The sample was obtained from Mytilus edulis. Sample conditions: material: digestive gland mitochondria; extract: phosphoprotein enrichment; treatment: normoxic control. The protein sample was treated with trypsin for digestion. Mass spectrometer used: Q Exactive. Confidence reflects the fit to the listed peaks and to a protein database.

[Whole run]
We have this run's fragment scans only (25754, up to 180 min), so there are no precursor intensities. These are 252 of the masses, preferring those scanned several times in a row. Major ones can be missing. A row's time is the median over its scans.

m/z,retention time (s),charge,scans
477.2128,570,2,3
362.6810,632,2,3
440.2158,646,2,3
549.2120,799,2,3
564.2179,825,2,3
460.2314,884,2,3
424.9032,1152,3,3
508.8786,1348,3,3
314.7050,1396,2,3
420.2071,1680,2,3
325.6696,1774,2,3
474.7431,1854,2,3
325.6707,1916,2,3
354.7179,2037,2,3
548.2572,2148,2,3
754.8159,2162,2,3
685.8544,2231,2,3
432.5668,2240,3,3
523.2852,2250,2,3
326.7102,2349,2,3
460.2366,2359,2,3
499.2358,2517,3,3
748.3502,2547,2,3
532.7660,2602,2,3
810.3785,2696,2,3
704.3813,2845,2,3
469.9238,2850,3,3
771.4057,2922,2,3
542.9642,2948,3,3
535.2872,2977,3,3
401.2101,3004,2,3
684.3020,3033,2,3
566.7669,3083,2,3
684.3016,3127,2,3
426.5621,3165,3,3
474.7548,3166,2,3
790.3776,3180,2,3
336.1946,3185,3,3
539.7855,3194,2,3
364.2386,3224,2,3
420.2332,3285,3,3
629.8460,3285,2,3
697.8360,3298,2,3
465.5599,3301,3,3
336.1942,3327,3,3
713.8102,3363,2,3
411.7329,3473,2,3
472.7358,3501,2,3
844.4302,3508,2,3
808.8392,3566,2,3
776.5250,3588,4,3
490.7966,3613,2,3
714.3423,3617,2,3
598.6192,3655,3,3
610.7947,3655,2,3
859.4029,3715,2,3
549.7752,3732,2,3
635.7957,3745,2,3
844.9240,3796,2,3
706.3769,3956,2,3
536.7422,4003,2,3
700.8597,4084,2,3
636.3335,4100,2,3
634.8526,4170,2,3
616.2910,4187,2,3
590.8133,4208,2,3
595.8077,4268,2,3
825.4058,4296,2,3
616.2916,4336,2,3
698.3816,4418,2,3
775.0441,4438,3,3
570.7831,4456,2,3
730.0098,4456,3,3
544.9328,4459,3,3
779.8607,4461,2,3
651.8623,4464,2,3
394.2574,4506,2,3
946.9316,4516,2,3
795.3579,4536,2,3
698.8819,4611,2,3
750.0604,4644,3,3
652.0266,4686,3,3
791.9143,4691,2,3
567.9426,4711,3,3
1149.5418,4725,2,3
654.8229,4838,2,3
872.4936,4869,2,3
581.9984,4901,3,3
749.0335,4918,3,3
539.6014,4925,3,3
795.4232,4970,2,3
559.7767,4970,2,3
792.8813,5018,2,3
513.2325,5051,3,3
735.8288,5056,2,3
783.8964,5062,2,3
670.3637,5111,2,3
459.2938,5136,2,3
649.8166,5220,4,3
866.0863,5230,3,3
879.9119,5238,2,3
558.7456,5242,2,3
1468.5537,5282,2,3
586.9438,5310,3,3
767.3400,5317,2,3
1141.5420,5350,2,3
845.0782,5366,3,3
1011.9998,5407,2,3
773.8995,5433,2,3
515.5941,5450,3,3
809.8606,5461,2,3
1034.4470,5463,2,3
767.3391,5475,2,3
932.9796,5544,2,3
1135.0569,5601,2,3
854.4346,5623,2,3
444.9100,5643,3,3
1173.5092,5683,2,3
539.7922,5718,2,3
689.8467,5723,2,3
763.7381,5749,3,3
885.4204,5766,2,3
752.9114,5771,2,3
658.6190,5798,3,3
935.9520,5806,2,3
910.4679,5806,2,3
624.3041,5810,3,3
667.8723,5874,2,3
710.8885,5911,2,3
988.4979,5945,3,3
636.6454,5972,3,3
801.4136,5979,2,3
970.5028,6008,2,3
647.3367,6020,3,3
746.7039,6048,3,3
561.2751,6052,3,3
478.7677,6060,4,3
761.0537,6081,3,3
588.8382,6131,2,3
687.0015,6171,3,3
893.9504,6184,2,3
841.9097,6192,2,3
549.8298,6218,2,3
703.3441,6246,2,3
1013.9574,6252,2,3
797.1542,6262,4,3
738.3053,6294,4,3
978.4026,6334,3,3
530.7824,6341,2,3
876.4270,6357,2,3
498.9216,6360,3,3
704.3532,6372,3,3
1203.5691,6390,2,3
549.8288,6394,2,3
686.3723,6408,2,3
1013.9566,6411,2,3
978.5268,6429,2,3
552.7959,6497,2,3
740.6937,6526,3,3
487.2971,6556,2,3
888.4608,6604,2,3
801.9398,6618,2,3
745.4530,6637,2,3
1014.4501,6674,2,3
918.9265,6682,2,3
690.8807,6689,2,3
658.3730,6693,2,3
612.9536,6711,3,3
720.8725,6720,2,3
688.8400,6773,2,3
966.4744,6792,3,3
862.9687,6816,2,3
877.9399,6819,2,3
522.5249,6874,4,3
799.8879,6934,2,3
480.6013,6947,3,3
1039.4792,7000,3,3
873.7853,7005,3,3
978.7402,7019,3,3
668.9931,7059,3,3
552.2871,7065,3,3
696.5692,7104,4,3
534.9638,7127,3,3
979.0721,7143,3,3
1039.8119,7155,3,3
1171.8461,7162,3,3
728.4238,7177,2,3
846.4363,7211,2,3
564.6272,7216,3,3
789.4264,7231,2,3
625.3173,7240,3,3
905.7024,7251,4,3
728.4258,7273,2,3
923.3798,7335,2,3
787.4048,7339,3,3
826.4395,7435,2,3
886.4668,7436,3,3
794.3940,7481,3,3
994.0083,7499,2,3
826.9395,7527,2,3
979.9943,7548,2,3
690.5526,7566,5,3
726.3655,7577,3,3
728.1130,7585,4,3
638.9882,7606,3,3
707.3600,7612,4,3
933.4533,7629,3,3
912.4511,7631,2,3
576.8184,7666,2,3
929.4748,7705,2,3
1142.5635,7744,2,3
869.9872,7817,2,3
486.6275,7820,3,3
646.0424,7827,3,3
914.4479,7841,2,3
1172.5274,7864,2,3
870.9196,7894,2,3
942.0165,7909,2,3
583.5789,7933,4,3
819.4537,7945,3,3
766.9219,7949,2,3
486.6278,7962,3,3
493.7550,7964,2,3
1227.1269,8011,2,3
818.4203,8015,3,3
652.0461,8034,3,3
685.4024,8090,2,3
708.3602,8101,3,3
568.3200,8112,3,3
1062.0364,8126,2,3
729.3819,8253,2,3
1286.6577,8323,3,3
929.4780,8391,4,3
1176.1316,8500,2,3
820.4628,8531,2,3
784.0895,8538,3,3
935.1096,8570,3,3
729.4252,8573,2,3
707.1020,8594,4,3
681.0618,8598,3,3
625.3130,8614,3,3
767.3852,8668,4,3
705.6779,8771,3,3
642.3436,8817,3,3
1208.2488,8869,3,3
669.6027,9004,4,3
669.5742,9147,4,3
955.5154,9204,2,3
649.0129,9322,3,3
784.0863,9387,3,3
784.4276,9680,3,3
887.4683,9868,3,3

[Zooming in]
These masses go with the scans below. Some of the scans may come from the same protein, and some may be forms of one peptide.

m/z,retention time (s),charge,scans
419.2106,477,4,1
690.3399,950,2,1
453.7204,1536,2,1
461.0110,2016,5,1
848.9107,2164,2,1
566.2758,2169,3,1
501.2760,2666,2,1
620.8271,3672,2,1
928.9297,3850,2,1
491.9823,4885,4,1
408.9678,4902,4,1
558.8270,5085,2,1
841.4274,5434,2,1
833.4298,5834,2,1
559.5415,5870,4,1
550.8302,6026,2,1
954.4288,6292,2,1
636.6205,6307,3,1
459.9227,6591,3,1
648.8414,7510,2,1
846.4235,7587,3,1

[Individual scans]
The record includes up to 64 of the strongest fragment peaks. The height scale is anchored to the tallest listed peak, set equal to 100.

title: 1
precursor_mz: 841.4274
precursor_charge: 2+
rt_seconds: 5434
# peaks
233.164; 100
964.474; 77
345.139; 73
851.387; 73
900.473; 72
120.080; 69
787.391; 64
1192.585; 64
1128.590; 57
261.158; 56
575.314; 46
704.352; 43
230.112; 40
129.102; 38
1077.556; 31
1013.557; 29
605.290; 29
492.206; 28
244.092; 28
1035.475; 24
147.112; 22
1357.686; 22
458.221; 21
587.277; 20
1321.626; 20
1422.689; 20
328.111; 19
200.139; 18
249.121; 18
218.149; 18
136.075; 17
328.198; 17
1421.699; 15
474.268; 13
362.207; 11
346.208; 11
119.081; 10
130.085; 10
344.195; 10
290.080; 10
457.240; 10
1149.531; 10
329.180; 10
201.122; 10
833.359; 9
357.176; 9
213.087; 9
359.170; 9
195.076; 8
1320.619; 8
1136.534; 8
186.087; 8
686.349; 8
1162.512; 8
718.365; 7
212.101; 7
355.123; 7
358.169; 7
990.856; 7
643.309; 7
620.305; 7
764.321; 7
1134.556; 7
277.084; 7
Assigned peaks:
ion	m/z
y1 +K	147.112
y2 +A	218.149
y3 +Q	346.208
y4 +Q	474.268
y5 +T	575.314
y6 +E	704.352
y7 +M[Oxidation]	851.387
y8 +I	964.474
y9 +I	1077.556
y10 +D	1192.585
y12 +TQ	1421.699
b2 +IF	261.158
b3 +T	362.207
b5 +QD	605.290
b6 +I	718.365
y1-H2O	129.102
y1-NH3	130.085
y2-H2O	200.139
y2-NH3	201.122
y3-H2O	328.198
y3-NH3	329.180
y4-NH3	457.240
y6-H2O	686.349
y7-CH4SO	787.391
y8-CH4SO	900.473
y9-CH4SO	1013.557
y10-CH4SO	1128.590
y12-CH4SO	1357.686
b3-H2O	344.195
b5-H2O	587.277
a2	233.164
TQ-H2O internal	212.101
TQ internal	230.112
QD internal	244.092
FT internal	249.121
M[Oxidation]E internal	277.084
TQD internal	345.139
QDI internal	357.176
TQQ internal	358.169
TQDI internal	458.221
FTQD internal	492.206
immonium F	120.080
Assignment: IFTQDIIM[Oxidation]ETQQAK
P(correct): 99%

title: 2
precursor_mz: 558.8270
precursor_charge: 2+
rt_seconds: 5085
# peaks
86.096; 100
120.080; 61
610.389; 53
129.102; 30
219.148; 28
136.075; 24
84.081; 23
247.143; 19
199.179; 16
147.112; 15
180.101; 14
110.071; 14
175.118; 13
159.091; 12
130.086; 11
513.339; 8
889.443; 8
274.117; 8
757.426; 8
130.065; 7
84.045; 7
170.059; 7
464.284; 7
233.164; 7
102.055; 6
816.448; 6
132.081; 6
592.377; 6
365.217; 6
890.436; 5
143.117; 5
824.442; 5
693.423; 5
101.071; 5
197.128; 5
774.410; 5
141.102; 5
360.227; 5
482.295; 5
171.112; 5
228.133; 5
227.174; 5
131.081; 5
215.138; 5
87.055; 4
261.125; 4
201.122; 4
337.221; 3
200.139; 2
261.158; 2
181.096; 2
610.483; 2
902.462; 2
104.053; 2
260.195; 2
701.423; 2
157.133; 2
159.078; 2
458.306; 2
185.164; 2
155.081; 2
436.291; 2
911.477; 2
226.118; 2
Assigned peaks:
ion	m/z
y1 +K	147.112
y5	513.339
y6 +P	610.389
y7 +M[Oxidation]	757.426
b2 +VF	247.143
b3 +L	360.227
y1-H2O	129.102
y1-NH3	130.086
y7-CH4SO	693.423
a2	219.148
GL-CO internal	143.117
PG internal	155.081
GL internal	171.112
FL-CO internal	233.164
LM[Oxidation] internal	261.125
FL internal	261.158
PPGL internal	365.217
PPGLV internal	464.284
immonium K-NH3	84.081
immonium L/I	86.096
immonium M	104.053
immonium F	120.080
Assignment: VFLM[Oxidation]PPGLVK
P(correct): 99%

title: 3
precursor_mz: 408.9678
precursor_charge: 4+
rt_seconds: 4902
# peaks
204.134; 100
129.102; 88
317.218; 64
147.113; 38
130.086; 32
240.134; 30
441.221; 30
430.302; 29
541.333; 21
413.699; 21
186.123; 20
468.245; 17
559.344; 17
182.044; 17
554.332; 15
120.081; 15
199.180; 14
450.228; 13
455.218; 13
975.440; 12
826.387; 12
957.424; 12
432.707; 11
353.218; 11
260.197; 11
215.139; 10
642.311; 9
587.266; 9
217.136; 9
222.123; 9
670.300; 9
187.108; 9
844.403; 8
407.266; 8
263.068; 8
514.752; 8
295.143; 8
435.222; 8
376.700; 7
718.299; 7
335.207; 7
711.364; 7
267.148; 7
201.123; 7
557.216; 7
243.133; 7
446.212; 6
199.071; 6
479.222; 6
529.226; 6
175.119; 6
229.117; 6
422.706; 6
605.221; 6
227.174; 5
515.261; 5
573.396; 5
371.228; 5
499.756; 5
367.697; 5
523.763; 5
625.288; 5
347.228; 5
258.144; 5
Assigned peaks:
ion	m/z
y1 +K	147.113
y2 +G	204.134
y3 +L	317.218
y4 +L	430.302
y5 +E	559.344
b2 +EK	258.144
b3 +L	371.228
b7	844.403
b7++	422.706
b8 +M	975.440
y1-H2O	129.102
y1-NH3	130.086
y2-H2O	186.123
y2-NH3	187.108
y5-H2O	541.333
b2-H2O	240.134
b3-H2O	353.218
b4-H2O	468.245
b6-H2O	711.364
b7-H2O	826.387
b7-H2O++	413.699
b8-H2O	957.424
b8-H2O++	479.222
LL-CO internal	199.180
LD-CO internal	201.123
EL-CO internal	215.139
LL internal	227.174
LD internal	229.117
EL internal	243.133
Assignment: EKLDKDDMVELLGK
P(correct): 99%

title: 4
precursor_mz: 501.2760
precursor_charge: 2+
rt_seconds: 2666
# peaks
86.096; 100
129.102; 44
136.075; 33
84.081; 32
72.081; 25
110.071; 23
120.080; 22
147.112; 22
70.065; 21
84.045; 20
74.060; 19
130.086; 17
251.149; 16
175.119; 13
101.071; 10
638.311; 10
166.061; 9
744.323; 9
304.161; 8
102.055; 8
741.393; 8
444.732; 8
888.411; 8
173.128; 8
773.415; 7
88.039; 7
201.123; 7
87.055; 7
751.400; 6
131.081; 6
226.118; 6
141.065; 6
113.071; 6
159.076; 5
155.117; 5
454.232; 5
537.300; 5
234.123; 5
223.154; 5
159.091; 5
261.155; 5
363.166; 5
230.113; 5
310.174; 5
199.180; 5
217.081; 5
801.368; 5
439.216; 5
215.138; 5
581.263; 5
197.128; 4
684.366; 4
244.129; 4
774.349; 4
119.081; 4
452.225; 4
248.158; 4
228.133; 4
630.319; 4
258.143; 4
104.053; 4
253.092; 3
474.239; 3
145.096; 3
Assigned peaks:
ion	m/z
y1 +K	147.112
y2 +N	261.155
y5 +ETF	638.311
y6 +L	751.400
y7++ +H	444.732
b2 +IH	251.149
b6	741.393
y1-H2O	129.102
y1-NH3	130.086
y2-NH3	244.129
a2	223.154
TFN internal	363.166
immonium T	74.060
immonium E-H2O	84.045
immonium K-NH3	84.081
immonium L/I	86.096
immonium N	87.055
immonium E	102.055
immonium H	110.071
immonium F	120.080
Assignment: IHLETFNK
P(correct): 99%

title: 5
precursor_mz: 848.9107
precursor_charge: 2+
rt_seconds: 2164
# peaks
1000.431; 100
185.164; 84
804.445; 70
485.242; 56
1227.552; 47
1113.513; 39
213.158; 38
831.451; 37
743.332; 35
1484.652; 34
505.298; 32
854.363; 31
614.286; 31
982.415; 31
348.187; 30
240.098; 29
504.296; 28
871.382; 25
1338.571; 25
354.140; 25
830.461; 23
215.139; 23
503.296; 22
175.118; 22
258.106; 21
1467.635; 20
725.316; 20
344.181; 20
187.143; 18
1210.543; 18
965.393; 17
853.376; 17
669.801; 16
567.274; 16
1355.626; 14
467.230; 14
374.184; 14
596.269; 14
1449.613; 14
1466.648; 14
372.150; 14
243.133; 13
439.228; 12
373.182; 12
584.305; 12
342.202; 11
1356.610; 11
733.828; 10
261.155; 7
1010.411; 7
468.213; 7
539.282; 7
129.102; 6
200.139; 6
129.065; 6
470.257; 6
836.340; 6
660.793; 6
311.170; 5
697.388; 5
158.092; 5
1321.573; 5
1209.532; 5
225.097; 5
Assigned peaks:
ion	m/z
y2 +NK	261.155
y3 +S	348.187
y4 +H	485.242
y5 +E	614.286
y6 +E	743.332
y7 +Q	871.382
y8 +E	1000.431
y9 +I	1113.513
y10 +N	1227.552
y11 +Q	1355.626
y12 +E	1484.652
b2 +VI	213.158
b3 +E	342.202
b4 +Q	470.257
b5 +N	584.305
b6 +I	697.388
y1-H2O	129.102
y4-H2O	467.230
y4-NH3	468.213
y5-H2O	596.269
y6-H2O	725.316
y7-H2O	853.376
y7-NH3	854.363
y8-H2O	982.415
y10-H2O	1209.532
y10-NH3	1210.543
y11-NH3	1338.571
y11-NH3++	669.801
y12-H2O	1466.648
y12-NH3	1467.635
y12-H2O++	733.828
b5-NH3	567.274
a2	185.164
IE-CO internal	215.139
HS internal	225.097
EQ-H2O internal	240.098
IE internal	243.133
EQ internal	258.106
EHS internal	354.140
EQN internal	372.150
Assignment: VIEQNIEQEEHSNK
P(correct): 99%

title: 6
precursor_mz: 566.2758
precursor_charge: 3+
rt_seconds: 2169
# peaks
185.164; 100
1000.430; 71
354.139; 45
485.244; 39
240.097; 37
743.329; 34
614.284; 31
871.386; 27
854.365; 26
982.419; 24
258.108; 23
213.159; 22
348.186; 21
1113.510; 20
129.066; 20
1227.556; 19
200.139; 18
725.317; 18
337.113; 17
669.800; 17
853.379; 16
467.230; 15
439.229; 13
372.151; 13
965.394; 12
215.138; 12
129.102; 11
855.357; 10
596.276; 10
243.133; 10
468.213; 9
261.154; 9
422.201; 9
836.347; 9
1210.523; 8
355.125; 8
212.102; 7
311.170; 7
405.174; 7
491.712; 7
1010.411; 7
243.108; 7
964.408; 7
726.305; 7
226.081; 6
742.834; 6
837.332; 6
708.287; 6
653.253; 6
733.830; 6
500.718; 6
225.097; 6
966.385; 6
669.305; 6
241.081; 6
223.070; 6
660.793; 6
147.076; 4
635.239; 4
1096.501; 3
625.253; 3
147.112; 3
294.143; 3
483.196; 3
Same neutral mass as scan 5, at another charge and at about the same time. Shared peaks include scan 5's y3, y4, y5, y6, y7, y8, y9 and y10.
Assigned peaks:
ion	m/z
y1 +K	147.112
y2 +N	261.154
y3 +S	348.186
y4 +H	485.244
y5 +E	614.284
y6 +E	743.329
y7 +Q	871.386
y8 +E	1000.430
y8++	500.718
y9 +I	1113.510
y10 +N	1227.556
y12++ +EQ	742.834
b2 +VI	213.159
y1-H2O	129.102
y4-H2O	467.230
y5-H2O	596.276
y6-H2O	725.317
y6-NH3	726.305
y7-H2O	853.379
y7-NH3	854.365
y8-H2O	982.419
y8-H2O++	491.712
y10-NH3	1210.523
y11-H2O++	669.305
y11-NH3++	669.800
y12-H2O++	733.830
a2	185.164
IE-CO internal	215.138
HS internal	225.097
EQ-H2O internal	240.097
QN internal	243.108
IE internal	243.133
EQ internal	258.108
EHS internal	354.139
EQN internal	372.151
Assignment: VIEQNIEQEEHSNK
P(correct): 99%

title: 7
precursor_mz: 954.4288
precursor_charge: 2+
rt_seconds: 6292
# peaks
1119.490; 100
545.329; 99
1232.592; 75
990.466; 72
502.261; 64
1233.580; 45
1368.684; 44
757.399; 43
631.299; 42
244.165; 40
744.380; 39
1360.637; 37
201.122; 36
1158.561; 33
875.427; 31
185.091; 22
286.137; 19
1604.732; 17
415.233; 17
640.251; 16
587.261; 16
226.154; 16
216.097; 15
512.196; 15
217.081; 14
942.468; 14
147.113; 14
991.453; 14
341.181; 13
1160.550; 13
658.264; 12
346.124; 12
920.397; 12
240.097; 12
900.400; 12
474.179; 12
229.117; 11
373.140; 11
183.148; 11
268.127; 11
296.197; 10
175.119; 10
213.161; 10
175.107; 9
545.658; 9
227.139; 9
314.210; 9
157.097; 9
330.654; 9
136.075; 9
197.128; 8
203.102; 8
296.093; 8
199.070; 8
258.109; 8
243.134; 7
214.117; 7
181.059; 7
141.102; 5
Assigned peaks:
ion	m/z
y1 +K	147.113
y2 +P	244.165
y4 +GN	415.233
y5 +S	502.261
y6 +E	631.299
y7 +L	744.380
y8 +M	875.427
y9 +D	990.466
y10 +E	1119.490
y11 +L	1232.592
y12 +Q	1360.637
y14 +DE	1604.732
b2 +TT	203.102
y2-H2O	226.154
y2-NH3	227.139
y3-NH3	341.181
b2-H2O	185.091
b3-H2O	286.137
b6-H2O	658.264
b8-H2O	900.400
a2	175.107
TD-H2O internal	199.070
TD internal	217.081
EQ-H2O internal	240.097
LE internal	243.134
EQ internal	258.109
TDE internal	346.124
TDEQ internal	474.179
Assignment: TTTDEQLEDMLESGNPK
P(correct): 99%

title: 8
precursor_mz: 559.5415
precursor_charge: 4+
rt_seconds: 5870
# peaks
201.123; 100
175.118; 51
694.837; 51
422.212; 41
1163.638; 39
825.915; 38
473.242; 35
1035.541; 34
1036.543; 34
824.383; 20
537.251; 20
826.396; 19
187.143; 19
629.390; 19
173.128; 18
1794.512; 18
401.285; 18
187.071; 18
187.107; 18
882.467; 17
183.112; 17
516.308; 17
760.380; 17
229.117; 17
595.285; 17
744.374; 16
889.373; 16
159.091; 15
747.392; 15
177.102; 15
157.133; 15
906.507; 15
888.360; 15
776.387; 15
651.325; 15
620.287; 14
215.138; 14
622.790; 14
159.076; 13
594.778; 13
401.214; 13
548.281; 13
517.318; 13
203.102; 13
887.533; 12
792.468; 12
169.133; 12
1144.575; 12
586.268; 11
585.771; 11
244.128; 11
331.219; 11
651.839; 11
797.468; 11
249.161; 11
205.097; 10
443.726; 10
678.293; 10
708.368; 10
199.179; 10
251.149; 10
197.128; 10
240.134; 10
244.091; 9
Assigned peaks:
ion	m/z
y1 +R	175.118
y3 +LL	401.285
y4 +D	516.308
y5 +L	629.390
y6 +Y	792.468
y7 +N	906.507
y8 +E	1035.541
y9 +K	1163.638
y13++	825.915
y14++ +I	882.467
a2	157.133
y8 iso1	1036.543
Assignment: LADATIDEDKKENYLDLLR
P(correct): 99%

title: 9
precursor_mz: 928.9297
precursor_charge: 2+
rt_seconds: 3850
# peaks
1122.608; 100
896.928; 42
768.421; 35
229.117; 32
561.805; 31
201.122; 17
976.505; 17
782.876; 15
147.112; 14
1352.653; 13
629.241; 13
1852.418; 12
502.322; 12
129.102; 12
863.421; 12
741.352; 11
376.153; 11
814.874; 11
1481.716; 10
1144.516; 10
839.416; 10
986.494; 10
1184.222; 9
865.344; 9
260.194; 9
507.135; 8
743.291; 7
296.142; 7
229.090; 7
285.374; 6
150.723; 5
Assigned peaks:
ion	m/z
y1 +K	147.112
y2 +L	260.194
y4 +EL	502.322
y6 +HE	768.421
y9 +PEK	1122.608
y9++	561.805
y11 +DD	1352.653
y12 +E	1481.716
y12++	741.352
y13++ +M[Oxidation]	814.874
b2 +DL	229.117
b3 +M[Oxidation]	376.153
y1-H2O	129.102
y13-CH4SO++	782.876
a2	201.122
p-CH4SO++	896.928
M[Oxidation]EDD internal	507.135
Assignment: DLM[Oxidation]EDDPEKHEELLK
P(correct): 99%

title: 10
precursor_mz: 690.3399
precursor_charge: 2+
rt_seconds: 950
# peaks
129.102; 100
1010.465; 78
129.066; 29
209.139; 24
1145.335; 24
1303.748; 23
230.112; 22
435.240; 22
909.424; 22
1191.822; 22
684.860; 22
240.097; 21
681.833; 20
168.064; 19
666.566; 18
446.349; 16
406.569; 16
Assigned peaks:
ion	m/z
y3 +C[Carbamidomethyl]KK	435.240
y7	909.424
y8 +T	1010.465
y1-H2O	129.102
b2-NH3	240.097
p-NH3++	681.833
Assignment: QQITC[Carbamidomethyl]QSVC[Carbamidomethyl]KK
P(correct): 90%

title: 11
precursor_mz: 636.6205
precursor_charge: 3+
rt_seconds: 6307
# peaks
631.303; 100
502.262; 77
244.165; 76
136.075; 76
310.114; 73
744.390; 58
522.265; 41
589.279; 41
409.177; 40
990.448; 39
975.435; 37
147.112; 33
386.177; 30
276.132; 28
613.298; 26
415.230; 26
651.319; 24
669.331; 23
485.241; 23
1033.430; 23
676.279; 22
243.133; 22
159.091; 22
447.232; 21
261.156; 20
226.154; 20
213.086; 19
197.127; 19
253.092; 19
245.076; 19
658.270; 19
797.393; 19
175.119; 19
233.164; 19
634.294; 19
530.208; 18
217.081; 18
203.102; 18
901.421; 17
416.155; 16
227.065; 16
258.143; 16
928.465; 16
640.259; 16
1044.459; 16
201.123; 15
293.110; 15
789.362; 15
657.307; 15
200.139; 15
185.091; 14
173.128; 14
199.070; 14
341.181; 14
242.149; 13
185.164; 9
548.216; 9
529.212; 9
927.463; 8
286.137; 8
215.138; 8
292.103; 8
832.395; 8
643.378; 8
The same neutral mass as scan 7, at another charge and at about the same time. Recurring here: scan 7's b2, y1, y2, y4, y5, y6, y7 and y9.
Assigned peaks:
ion	m/z
y1 +K	147.112
y2 +P	244.165
y4 +GN	415.230
y5 +S	502.262
y6 +E	631.303
y7 +L	744.390
y9 +DM	990.448
b2 +TT	203.102
b5 +TDE	548.216
b6 +Q	676.279
b7 +L	789.362
b9 +ED	1033.430
y2-H2O	226.154
y3-NH3	341.181
y5-NH3	485.241
y6-H2O	613.298
b2-H2O	185.091
b3-H2O	286.137
b5-H2O	530.208
b6-H2O	658.270
Assignment: TTTDEQLEDMLESGNPK
P(correct): 99%
Further peaks fit a co-eluting peptide: DGHVIFQLYDHIKPGC[Carbamidomethyl]VDWNK [z=4] - y2 261.156, b3 310.114, y3 447.232, b5 522.265, b6 669.331, b7 797.393, y8 975.435

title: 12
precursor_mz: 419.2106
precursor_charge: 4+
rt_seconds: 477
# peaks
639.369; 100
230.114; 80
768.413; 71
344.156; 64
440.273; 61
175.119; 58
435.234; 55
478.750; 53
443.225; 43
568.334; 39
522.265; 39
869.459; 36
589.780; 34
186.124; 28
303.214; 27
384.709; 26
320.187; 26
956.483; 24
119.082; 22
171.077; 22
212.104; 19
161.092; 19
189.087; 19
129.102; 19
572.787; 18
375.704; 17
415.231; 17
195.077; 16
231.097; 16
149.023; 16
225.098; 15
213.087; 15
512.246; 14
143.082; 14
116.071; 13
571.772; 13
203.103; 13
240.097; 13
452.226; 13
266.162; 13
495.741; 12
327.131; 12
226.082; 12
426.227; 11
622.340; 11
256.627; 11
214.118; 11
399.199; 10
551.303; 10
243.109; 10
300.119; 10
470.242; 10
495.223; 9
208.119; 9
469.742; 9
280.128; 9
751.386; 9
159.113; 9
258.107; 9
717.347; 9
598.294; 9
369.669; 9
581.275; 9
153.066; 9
Assigned peaks:
ion	m/z
y1 +R	175.119
y2 +K	303.214
y3 +H	440.273
y4 +Q	568.334
y5 +A	639.369
y5++	320.187
y6 +E	768.413
y6++	384.709
y7 +T	869.459
y7++	435.234
y8 +S	956.483
y8++	478.750
y9++ +S	522.265
y10++ +T	572.787
b2 +TQ	230.114
b3 +N	344.156
b4 +V	443.225
y4-NH3	551.303
y5-NH3	622.340
y6-NH3	751.386
y6-H2O++	375.704
y7-H2O++	426.227
y8-H2O++	469.742
b2-H2O	212.104
b2-NH3	213.087
b3-NH3	327.131
b5-H2O	512.246
a4	415.231
ST-CO internal	161.092
ST-H2O internal	171.077
NV-CO internal	186.124
ST internal	189.087
TE-CO internal	203.103
NV internal	214.118
TE internal	231.097
QN internal	243.109
HK internal	266.162
y8-H2O++ iso1	470.242
Assignment: TQNVSTSSTEAQHKR
P(correct): 99%

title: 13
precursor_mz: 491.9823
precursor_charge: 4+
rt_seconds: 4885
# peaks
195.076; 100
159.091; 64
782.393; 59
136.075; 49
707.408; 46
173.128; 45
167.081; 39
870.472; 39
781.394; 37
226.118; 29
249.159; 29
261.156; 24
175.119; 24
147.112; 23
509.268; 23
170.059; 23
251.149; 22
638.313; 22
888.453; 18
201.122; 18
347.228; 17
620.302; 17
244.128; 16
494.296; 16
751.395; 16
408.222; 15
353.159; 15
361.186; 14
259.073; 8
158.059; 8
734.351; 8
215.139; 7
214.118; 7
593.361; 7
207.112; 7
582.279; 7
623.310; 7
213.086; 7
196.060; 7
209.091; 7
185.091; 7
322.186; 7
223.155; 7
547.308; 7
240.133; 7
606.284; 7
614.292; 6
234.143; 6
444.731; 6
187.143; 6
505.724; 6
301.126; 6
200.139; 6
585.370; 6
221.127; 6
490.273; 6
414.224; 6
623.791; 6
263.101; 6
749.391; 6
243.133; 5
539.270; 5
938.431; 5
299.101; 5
Compared with scan 4, the neutral mass is about 963.36 Da heavier. Recurring here: that scan's y1, y2, y5, y6 and y7++.
Assigned peaks:
ion	m/z
y1 +K	147.112
y2 +N	261.156
y3 +F	408.222
y4 +T	509.268
y5 +E	638.313
y6 +L	751.395
y7 +H	888.453
y7++	444.731
y2-NH3	244.128
y5-H2O	620.302
b2-CH4SO	213.086
b2-H2O	259.073
immonium W	159.091
Assignment: EM[Oxidation]WEDEKIHLETFNK
P(correct): 99%

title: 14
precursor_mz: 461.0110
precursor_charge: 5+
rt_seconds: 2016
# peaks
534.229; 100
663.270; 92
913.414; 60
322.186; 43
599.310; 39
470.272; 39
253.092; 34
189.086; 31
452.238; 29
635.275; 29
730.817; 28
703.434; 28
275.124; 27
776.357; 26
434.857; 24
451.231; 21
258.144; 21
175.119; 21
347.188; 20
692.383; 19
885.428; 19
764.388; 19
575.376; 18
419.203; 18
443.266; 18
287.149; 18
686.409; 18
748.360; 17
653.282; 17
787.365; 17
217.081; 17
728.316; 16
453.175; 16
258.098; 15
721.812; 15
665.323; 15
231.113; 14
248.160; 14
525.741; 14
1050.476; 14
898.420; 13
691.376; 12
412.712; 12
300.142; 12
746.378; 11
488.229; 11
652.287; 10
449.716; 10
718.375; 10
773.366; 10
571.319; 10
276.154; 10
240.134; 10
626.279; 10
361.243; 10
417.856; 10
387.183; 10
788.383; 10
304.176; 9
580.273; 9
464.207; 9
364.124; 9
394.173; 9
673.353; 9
Assigned peaks:
ion	m/z
y2 +EK	276.154
y3 +A	347.188
y5++ +HD	300.142
y6 +E	728.316
y8 +GL	898.420
y8++	449.716
y11++ +HDT	626.279
y11+++	417.856
b2 +FR	304.176
b3 +D	419.203
b4 +D	534.229
b5 +E	663.270
b6 +L	776.357
b7 +H	913.414
b8 +H	1050.476
b8++	525.741
b10+++ +HD	434.857
b12++ +TG	730.817
b13++ +L	787.365
b16+++ +EHD	652.287
y2-H2O	258.144
b2-NH3	287.149
b12-H2O++	721.812
a5	635.275
a6	748.360
DT-CO internal	189.086
DT internal	217.081
HD internal	253.092
HH internal	275.124
EHDA internal	453.175
Assignment: FRDDELHHHDTGLEHDAEK
P(correct): 99%

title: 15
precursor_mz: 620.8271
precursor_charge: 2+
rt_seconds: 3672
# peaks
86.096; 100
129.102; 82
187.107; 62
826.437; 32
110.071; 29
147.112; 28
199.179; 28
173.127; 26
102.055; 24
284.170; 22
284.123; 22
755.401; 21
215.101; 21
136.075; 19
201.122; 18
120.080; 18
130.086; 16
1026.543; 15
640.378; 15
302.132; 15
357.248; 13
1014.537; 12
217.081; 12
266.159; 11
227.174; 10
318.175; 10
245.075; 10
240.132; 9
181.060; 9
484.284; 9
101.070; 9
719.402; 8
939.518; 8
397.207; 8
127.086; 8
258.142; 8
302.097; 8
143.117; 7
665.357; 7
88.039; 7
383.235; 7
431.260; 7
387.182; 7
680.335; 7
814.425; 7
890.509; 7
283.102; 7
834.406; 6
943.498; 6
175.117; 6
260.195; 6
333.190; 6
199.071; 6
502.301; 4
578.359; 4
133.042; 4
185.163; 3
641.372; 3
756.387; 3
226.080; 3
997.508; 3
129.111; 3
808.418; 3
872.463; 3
Assigned peaks:
ion	m/z
y1 +K	147.112
y2 +H	284.170
y3 +V	383.235
y4 +T	484.284
y6 +GV	640.378
y7 +D	755.401
y8 +A	826.437
y9 +L	939.518
y10 +S	1026.543
b2 +DV	215.101
b3 +S	302.132
y1-H2O	129.102
y1-NH3	130.086
y2-H2O	266.159
y8-H2O	808.418
b3-H2O	284.123
b4-H2O	397.207
a1	88.039
a2	187.107
SL-CO internal	173.127
SL internal	201.122
GVT-H2O internal	240.132
GVT internal	258.142
SLAD internal	387.182
immonium L/I	86.096
immonium H	110.071
Assignment: DVSLADGVTVHK
P(correct): 99%

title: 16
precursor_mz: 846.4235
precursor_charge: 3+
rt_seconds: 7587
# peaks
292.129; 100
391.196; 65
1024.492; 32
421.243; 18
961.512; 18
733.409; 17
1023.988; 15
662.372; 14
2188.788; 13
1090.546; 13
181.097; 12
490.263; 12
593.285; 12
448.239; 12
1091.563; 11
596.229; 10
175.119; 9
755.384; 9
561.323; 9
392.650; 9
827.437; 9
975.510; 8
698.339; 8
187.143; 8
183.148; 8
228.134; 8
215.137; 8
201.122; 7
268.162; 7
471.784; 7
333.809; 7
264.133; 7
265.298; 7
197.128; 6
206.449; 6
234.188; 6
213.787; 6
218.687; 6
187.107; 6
Assigned peaks:
ion	m/z
y4	448.239
y5 +L	561.323
y6 +T	662.372
y7 +A	733.409
y9 +DL	961.512
y10 +E	1090.546
y19++	1023.988
b2 +YQ	292.129
b3 +V	391.196
b4 +V	490.263
a2	264.133
SV internal	187.107
TL-CO internal	187.143
VP internal	197.128
LS internal	201.122
TL internal	215.137
QV internal	228.134
y19++ iso1	1024.492
Assignment: YQVVPPSVETMTNEDLATLSDVK picked at isotope +1
P(correct): 90%

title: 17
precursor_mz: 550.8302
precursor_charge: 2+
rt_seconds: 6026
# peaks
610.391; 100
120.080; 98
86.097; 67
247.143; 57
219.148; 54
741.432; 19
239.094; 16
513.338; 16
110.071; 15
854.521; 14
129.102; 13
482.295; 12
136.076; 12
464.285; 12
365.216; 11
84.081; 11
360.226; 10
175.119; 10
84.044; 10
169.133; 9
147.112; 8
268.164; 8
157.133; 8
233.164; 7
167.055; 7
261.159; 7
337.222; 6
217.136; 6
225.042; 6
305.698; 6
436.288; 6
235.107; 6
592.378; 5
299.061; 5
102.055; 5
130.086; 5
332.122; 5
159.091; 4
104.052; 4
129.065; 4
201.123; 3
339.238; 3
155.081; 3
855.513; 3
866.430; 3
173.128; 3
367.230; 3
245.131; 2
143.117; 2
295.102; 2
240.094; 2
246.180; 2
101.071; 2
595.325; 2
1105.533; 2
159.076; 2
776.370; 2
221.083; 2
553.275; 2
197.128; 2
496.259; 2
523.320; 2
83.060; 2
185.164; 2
Compared with scan 2, this peptide measures about 15.99 Da lighter. The peaks in common include scan 2's b2, b3, y1, y5 and y6. Shifted by that mass: that scan's y7 to 741.432.
Assigned peaks:
ion	m/z
y1 +K	147.112
y2 +V	246.180
y5 +PGL	513.338
y6 +P	610.391
y6++	305.698
y7 +M	741.432
y8 +L	854.521
b2 +VF	247.143
b3 +L	360.226
y1-H2O	129.102
y1-NH3	130.086
a2	219.148
PG internal	155.081
LM-CO internal	217.136
FL-CO internal	233.164
LM internal	245.131
FL internal	261.159
PGL internal	268.164
PPGL internal	365.216
PGLV internal	367.230
PPGLV internal	464.285
immonium K-NH3	84.081
immonium L/I	86.097
immonium M	104.052
immonium F	120.080
Assignment: VFLMPPGLVK
P(correct): 99%

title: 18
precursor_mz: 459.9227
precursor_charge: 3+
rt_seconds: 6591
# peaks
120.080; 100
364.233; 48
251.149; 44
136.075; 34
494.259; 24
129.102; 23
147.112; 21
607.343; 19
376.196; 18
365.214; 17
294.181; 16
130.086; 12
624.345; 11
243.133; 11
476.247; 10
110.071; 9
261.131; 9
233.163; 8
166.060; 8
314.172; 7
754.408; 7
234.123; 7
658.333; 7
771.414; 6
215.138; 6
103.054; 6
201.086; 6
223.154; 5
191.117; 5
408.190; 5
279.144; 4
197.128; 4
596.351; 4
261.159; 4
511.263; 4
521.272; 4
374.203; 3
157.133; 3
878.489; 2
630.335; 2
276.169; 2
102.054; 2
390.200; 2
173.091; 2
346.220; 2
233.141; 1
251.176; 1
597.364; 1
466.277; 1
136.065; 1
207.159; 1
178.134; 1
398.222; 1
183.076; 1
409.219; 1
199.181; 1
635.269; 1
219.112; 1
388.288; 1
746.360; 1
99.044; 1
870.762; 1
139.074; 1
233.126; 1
Assigned peaks:
ion	m/z
y1 +K	147.112
y2 +F	294.181
y3 +A	365.214
y4 +E	494.259
y5 +I	607.343
y6 +F	754.408
b2 +IH	251.149
b3 +I	364.233
b5 +PY	624.345
b6 +F	771.414
y1-H2O	129.102
y1-NH3	130.086
y2-H2O	276.169
y4-H2O	476.247
b2-H2O	233.141
b3-H2O	346.220
a2	223.154
a5	596.351
EA-CO internal	173.091
EA-H2O internal	183.076
AF-CO internal	191.117
EA internal	201.086
IE-CO internal	215.138
AF internal	219.112
FI-CO internal	233.163
IE internal	243.133
FI internal	261.159
IEA internal	314.172
IPY internal	374.203
FIE internal	390.200
PYF internal	408.190
HIPY internal	511.263
IPYF internal	521.272
immonium E	102.054
immonium H	110.071
immonium F	120.080
immonium Y	136.075
Assignment: IHIPYFIEAFK
P(correct): 99%

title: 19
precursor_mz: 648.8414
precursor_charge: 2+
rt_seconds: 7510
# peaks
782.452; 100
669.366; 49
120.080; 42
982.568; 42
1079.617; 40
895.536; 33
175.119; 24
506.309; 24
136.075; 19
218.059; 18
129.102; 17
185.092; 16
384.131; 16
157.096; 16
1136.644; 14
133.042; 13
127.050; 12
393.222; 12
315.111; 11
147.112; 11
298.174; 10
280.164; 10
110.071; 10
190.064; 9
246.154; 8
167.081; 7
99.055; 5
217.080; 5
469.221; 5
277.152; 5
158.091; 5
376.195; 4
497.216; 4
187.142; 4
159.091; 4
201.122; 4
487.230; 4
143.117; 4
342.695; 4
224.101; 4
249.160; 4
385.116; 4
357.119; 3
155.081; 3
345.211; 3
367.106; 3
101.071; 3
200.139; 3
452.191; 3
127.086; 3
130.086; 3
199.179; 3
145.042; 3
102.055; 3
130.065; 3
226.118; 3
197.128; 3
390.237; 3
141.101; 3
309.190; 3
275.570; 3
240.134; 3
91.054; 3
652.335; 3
Assigned peaks:
ion	m/z
y1 +R	175.119
y2 +A	246.154
y3 +F	393.222
y4 +L	506.309
y5 +Y	669.366
y6 +L	782.452
y7 +I	895.536
y8 +S	982.568
y9 +P	1079.617
y10 +G	1136.644
b2 +C[Carbamidomethyl]G	218.059
b3 +P	315.111
y1-NH3	158.091
y3-NH3	376.195
y5-NH3	652.335
b4-H2O	384.131
b5-H2O	497.216
a1	133.042
a2	190.064
GP-CO internal	127.086
GP internal	155.081
PS-CO internal	157.096
PS-H2O internal	167.081
PS internal	185.092
SI internal	201.122
LY-CO internal	249.160
LY internal	277.152
PSI-H2O internal	280.164
PSI internal	298.174
ILY internal	390.237
immonium F	120.080
immonium Y	136.075
Assignment: C[Carbamidomethyl]GPSILYLFAR
P(correct): 99%

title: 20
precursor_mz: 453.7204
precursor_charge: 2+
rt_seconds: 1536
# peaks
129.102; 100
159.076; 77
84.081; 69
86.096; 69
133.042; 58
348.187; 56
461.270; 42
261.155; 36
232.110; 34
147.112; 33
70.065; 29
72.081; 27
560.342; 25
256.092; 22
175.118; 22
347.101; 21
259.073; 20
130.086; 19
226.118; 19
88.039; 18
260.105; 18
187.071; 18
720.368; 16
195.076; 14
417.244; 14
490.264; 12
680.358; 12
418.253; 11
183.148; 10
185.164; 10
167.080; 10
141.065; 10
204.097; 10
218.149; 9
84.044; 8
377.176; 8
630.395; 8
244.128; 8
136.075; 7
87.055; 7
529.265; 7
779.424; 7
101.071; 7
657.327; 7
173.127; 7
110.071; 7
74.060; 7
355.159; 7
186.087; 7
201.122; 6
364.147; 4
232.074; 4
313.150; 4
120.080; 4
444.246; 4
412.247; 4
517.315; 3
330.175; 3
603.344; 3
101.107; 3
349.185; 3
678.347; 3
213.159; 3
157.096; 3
Assigned peaks:
ion	m/z
y1 +K	147.112
y2 +N	261.155
y3 +S	348.187
y4 +I	461.270
y5 +V	560.342
y6 +C[Carbamidomethyl]	720.368
b2 +DA	187.071
b3 +C[Carbamidomethyl]	347.101
y1-H2O	129.102
y1-NH3	130.086
y2-NH3	244.128
y3-H2O	330.175
y4-NH3	444.246
a1	88.039
a2	159.076
IS-CO internal	173.127
VI-CO internal	185.164
IS internal	201.122
VI internal	213.159
AC[Carbamidomethyl] internal	232.074
C[Carbamidomethyl]V-CO internal	232.110
C[Carbamidomethyl]V internal	260.105
immonium V	72.081
immonium K-NH3	84.081
immonium L/I	86.096
immonium N	87.055
immonium K	101.107
immonium C(cam)	133.042
Assignment: DAC[Carbamidomethyl]VISNK
P(correct): 99%

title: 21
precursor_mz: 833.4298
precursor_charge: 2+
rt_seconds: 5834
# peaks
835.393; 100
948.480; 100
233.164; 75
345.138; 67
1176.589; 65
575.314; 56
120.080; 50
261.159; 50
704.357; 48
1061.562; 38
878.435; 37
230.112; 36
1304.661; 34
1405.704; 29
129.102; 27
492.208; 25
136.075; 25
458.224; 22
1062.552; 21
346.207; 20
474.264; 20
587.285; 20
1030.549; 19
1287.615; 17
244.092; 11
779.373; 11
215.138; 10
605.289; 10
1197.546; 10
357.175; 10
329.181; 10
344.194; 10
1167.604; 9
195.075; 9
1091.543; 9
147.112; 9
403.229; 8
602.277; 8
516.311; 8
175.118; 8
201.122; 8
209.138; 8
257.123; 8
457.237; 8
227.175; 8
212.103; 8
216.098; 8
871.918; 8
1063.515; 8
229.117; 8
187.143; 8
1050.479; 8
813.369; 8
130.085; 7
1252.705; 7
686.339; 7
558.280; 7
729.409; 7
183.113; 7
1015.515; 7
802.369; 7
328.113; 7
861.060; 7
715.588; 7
Relative to scan 1, this peptide measures about 16.00 Da lighter. Recurring here: that scan's b2, b5, y1, y3, y4, y5 and y6. Moved by the same mass: scan 1's y7 to 835.393, y8 to 948.480, y9 to 1061.562, y10 to 1176.589, y12 to 1405.704.
Assigned peaks:
ion	m/z
y1 +K	147.112
y3 +QA	346.207
y4 +Q	474.264
y5 +T	575.314
y6 +E	704.357
y7 +M	835.393
y8 +I	948.480
y9 +I	1061.562
y10 +D	1176.589
y11 +Q	1304.661
y12 +T	1405.704
b2 +IF	261.159
b5 +TQD	605.289
b9	1091.543
y1-H2O	129.102
y1-NH3	130.085
y2-NH3	201.122
y3-NH3	329.181
y4-NH3	457.237
y5-NH3	558.280
y6-H2O	686.339
y11-NH3	1287.615
b3-H2O	344.194
b5-H2O	587.285
a2	233.164
TQ-H2O internal	212.103
QD-CO internal	216.098
II internal	227.175
DI internal	229.117
TQ internal	230.112
QD internal	244.092
QQ internal	257.123
TQD internal	345.138
QDI internal	357.175
TQDI internal	458.224
FTQD internal	492.208
immonium F	120.080
Assignment: IFTQDIIMETQQAK
P(correct): 99%

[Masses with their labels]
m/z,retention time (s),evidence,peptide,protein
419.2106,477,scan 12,TQNVSTSSTEAQHKR,SMP-LTD domain-containing protein (A0A8S3SA73)
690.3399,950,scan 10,QQITC[Carbamidomethyl]QSVC[Carbamidomethyl]KK,Transmembrane 9 superfamily member (A0A8S3V8G7)
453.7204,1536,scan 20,DAC[Carbamidomethyl]VISNK,Transmembrane 9 superfamily member (A0A8S3V8G7)
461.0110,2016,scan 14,FRDDELHHHDTGLEHDAEK,"5-demethoxyubiquinone hydroxylase, mitochondrial (A0A8S3T9P7)"
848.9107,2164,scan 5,VIEQNIEQEEHSNK,STX1A (A0A8S3PPB4)
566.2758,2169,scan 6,VIEQNIEQEEHSNK,STX1A (A0A8S3PPB4)
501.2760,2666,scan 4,IHLETFNK,"5-demethoxyubiquinone hydroxylase, mitochondrial (A0A8S3T9P7)"
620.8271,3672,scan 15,DVSLADGVTVHK,SMP-LTD domain-containing protein (A0A8S3SA73)
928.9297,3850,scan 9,DLM[Oxidation]EDDPEKHEELLK,"5-demethoxyubiquinone hydroxylase, mitochondrial (A0A8S3T9P7)"
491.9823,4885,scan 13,EM[Oxidation]WEDEKIHLETFNK,"5-demethoxyubiquinone hydroxylase, mitochondrial (A0A8S3T9P7)"
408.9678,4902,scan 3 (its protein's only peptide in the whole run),EKLDKDDMVELLGK,AFG3 (A0A8S3TCP5) (rests on one peptide)
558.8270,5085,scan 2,VFLM[Oxidation]PPGLVK,SMP-LTD domain-containing protein (A0A8S3SA73)
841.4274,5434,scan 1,IFTQDIIM[Oxidation]ETQQAK,STX1A (A0A8S3PPB4)
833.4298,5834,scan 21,IFTQDIIMETQQAK,STX1A (A0A8S3PPB4)
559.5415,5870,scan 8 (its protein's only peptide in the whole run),LADATIDEDKKENYLDLLR,Nuclear pore complex protein Nup85 (A0A8S3S7P3) (rests on one peptide)
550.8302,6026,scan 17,VFLMPPGLVK,SMP-LTD domain-containing protein (A0A8S3SA73)
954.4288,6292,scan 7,TTTDEQLEDMLESGNPK,STX1A (A0A8S3PPB4)
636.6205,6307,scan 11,TTTDEQLEDMLESGNPK,STX1A (A0A8S3PPB4)
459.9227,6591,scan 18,IHIPYFIEAFK,SMP-LTD domain-containing protein (A0A8S3SA73)
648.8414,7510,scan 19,C[Carbamidomethyl]GPSILYLFAR,SMP-LTD domain-containing protein (A0A8S3SA73)
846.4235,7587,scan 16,YQVVPPSVETMTNEDLATLSDVK picked at isotope +1,Calcium uniporter protein (A0A8S3TRA9)

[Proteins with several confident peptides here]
- Scans 1, 5, 6, 7, 11 and 21: 3 peptides of STX1A (MEDL_1266, A0A8S3PPB4). These scans cover residues 97-110 and 161-191 of its 291 residues.
- Scans 2, 12, 15, 17, 18 and 19: 5 peptides of SMP-LTD domain-containing protein (MEDL_28915, A0A8S3SA73). These scans cover residues 434-445, 514-523, 563-573, 613-627 and 738-748 of its 842 residues.
- Scans 4, 9, 13 and 14: 4 peptides of 5-demethoxyubiquinone hydroxylase, mitochondrial (MEDL_43055, A0A8S3T9P7). These scans cover residues 47-61, 117-131 and 136-154 of its 179 residues.
- Scans 10 and 20: 2 peptides of Transmembrane 9 superfamily member (MEDL_65422, A0A8S3V8G7). These scans cover residues 87-97 and 163-170 of its 640 residues.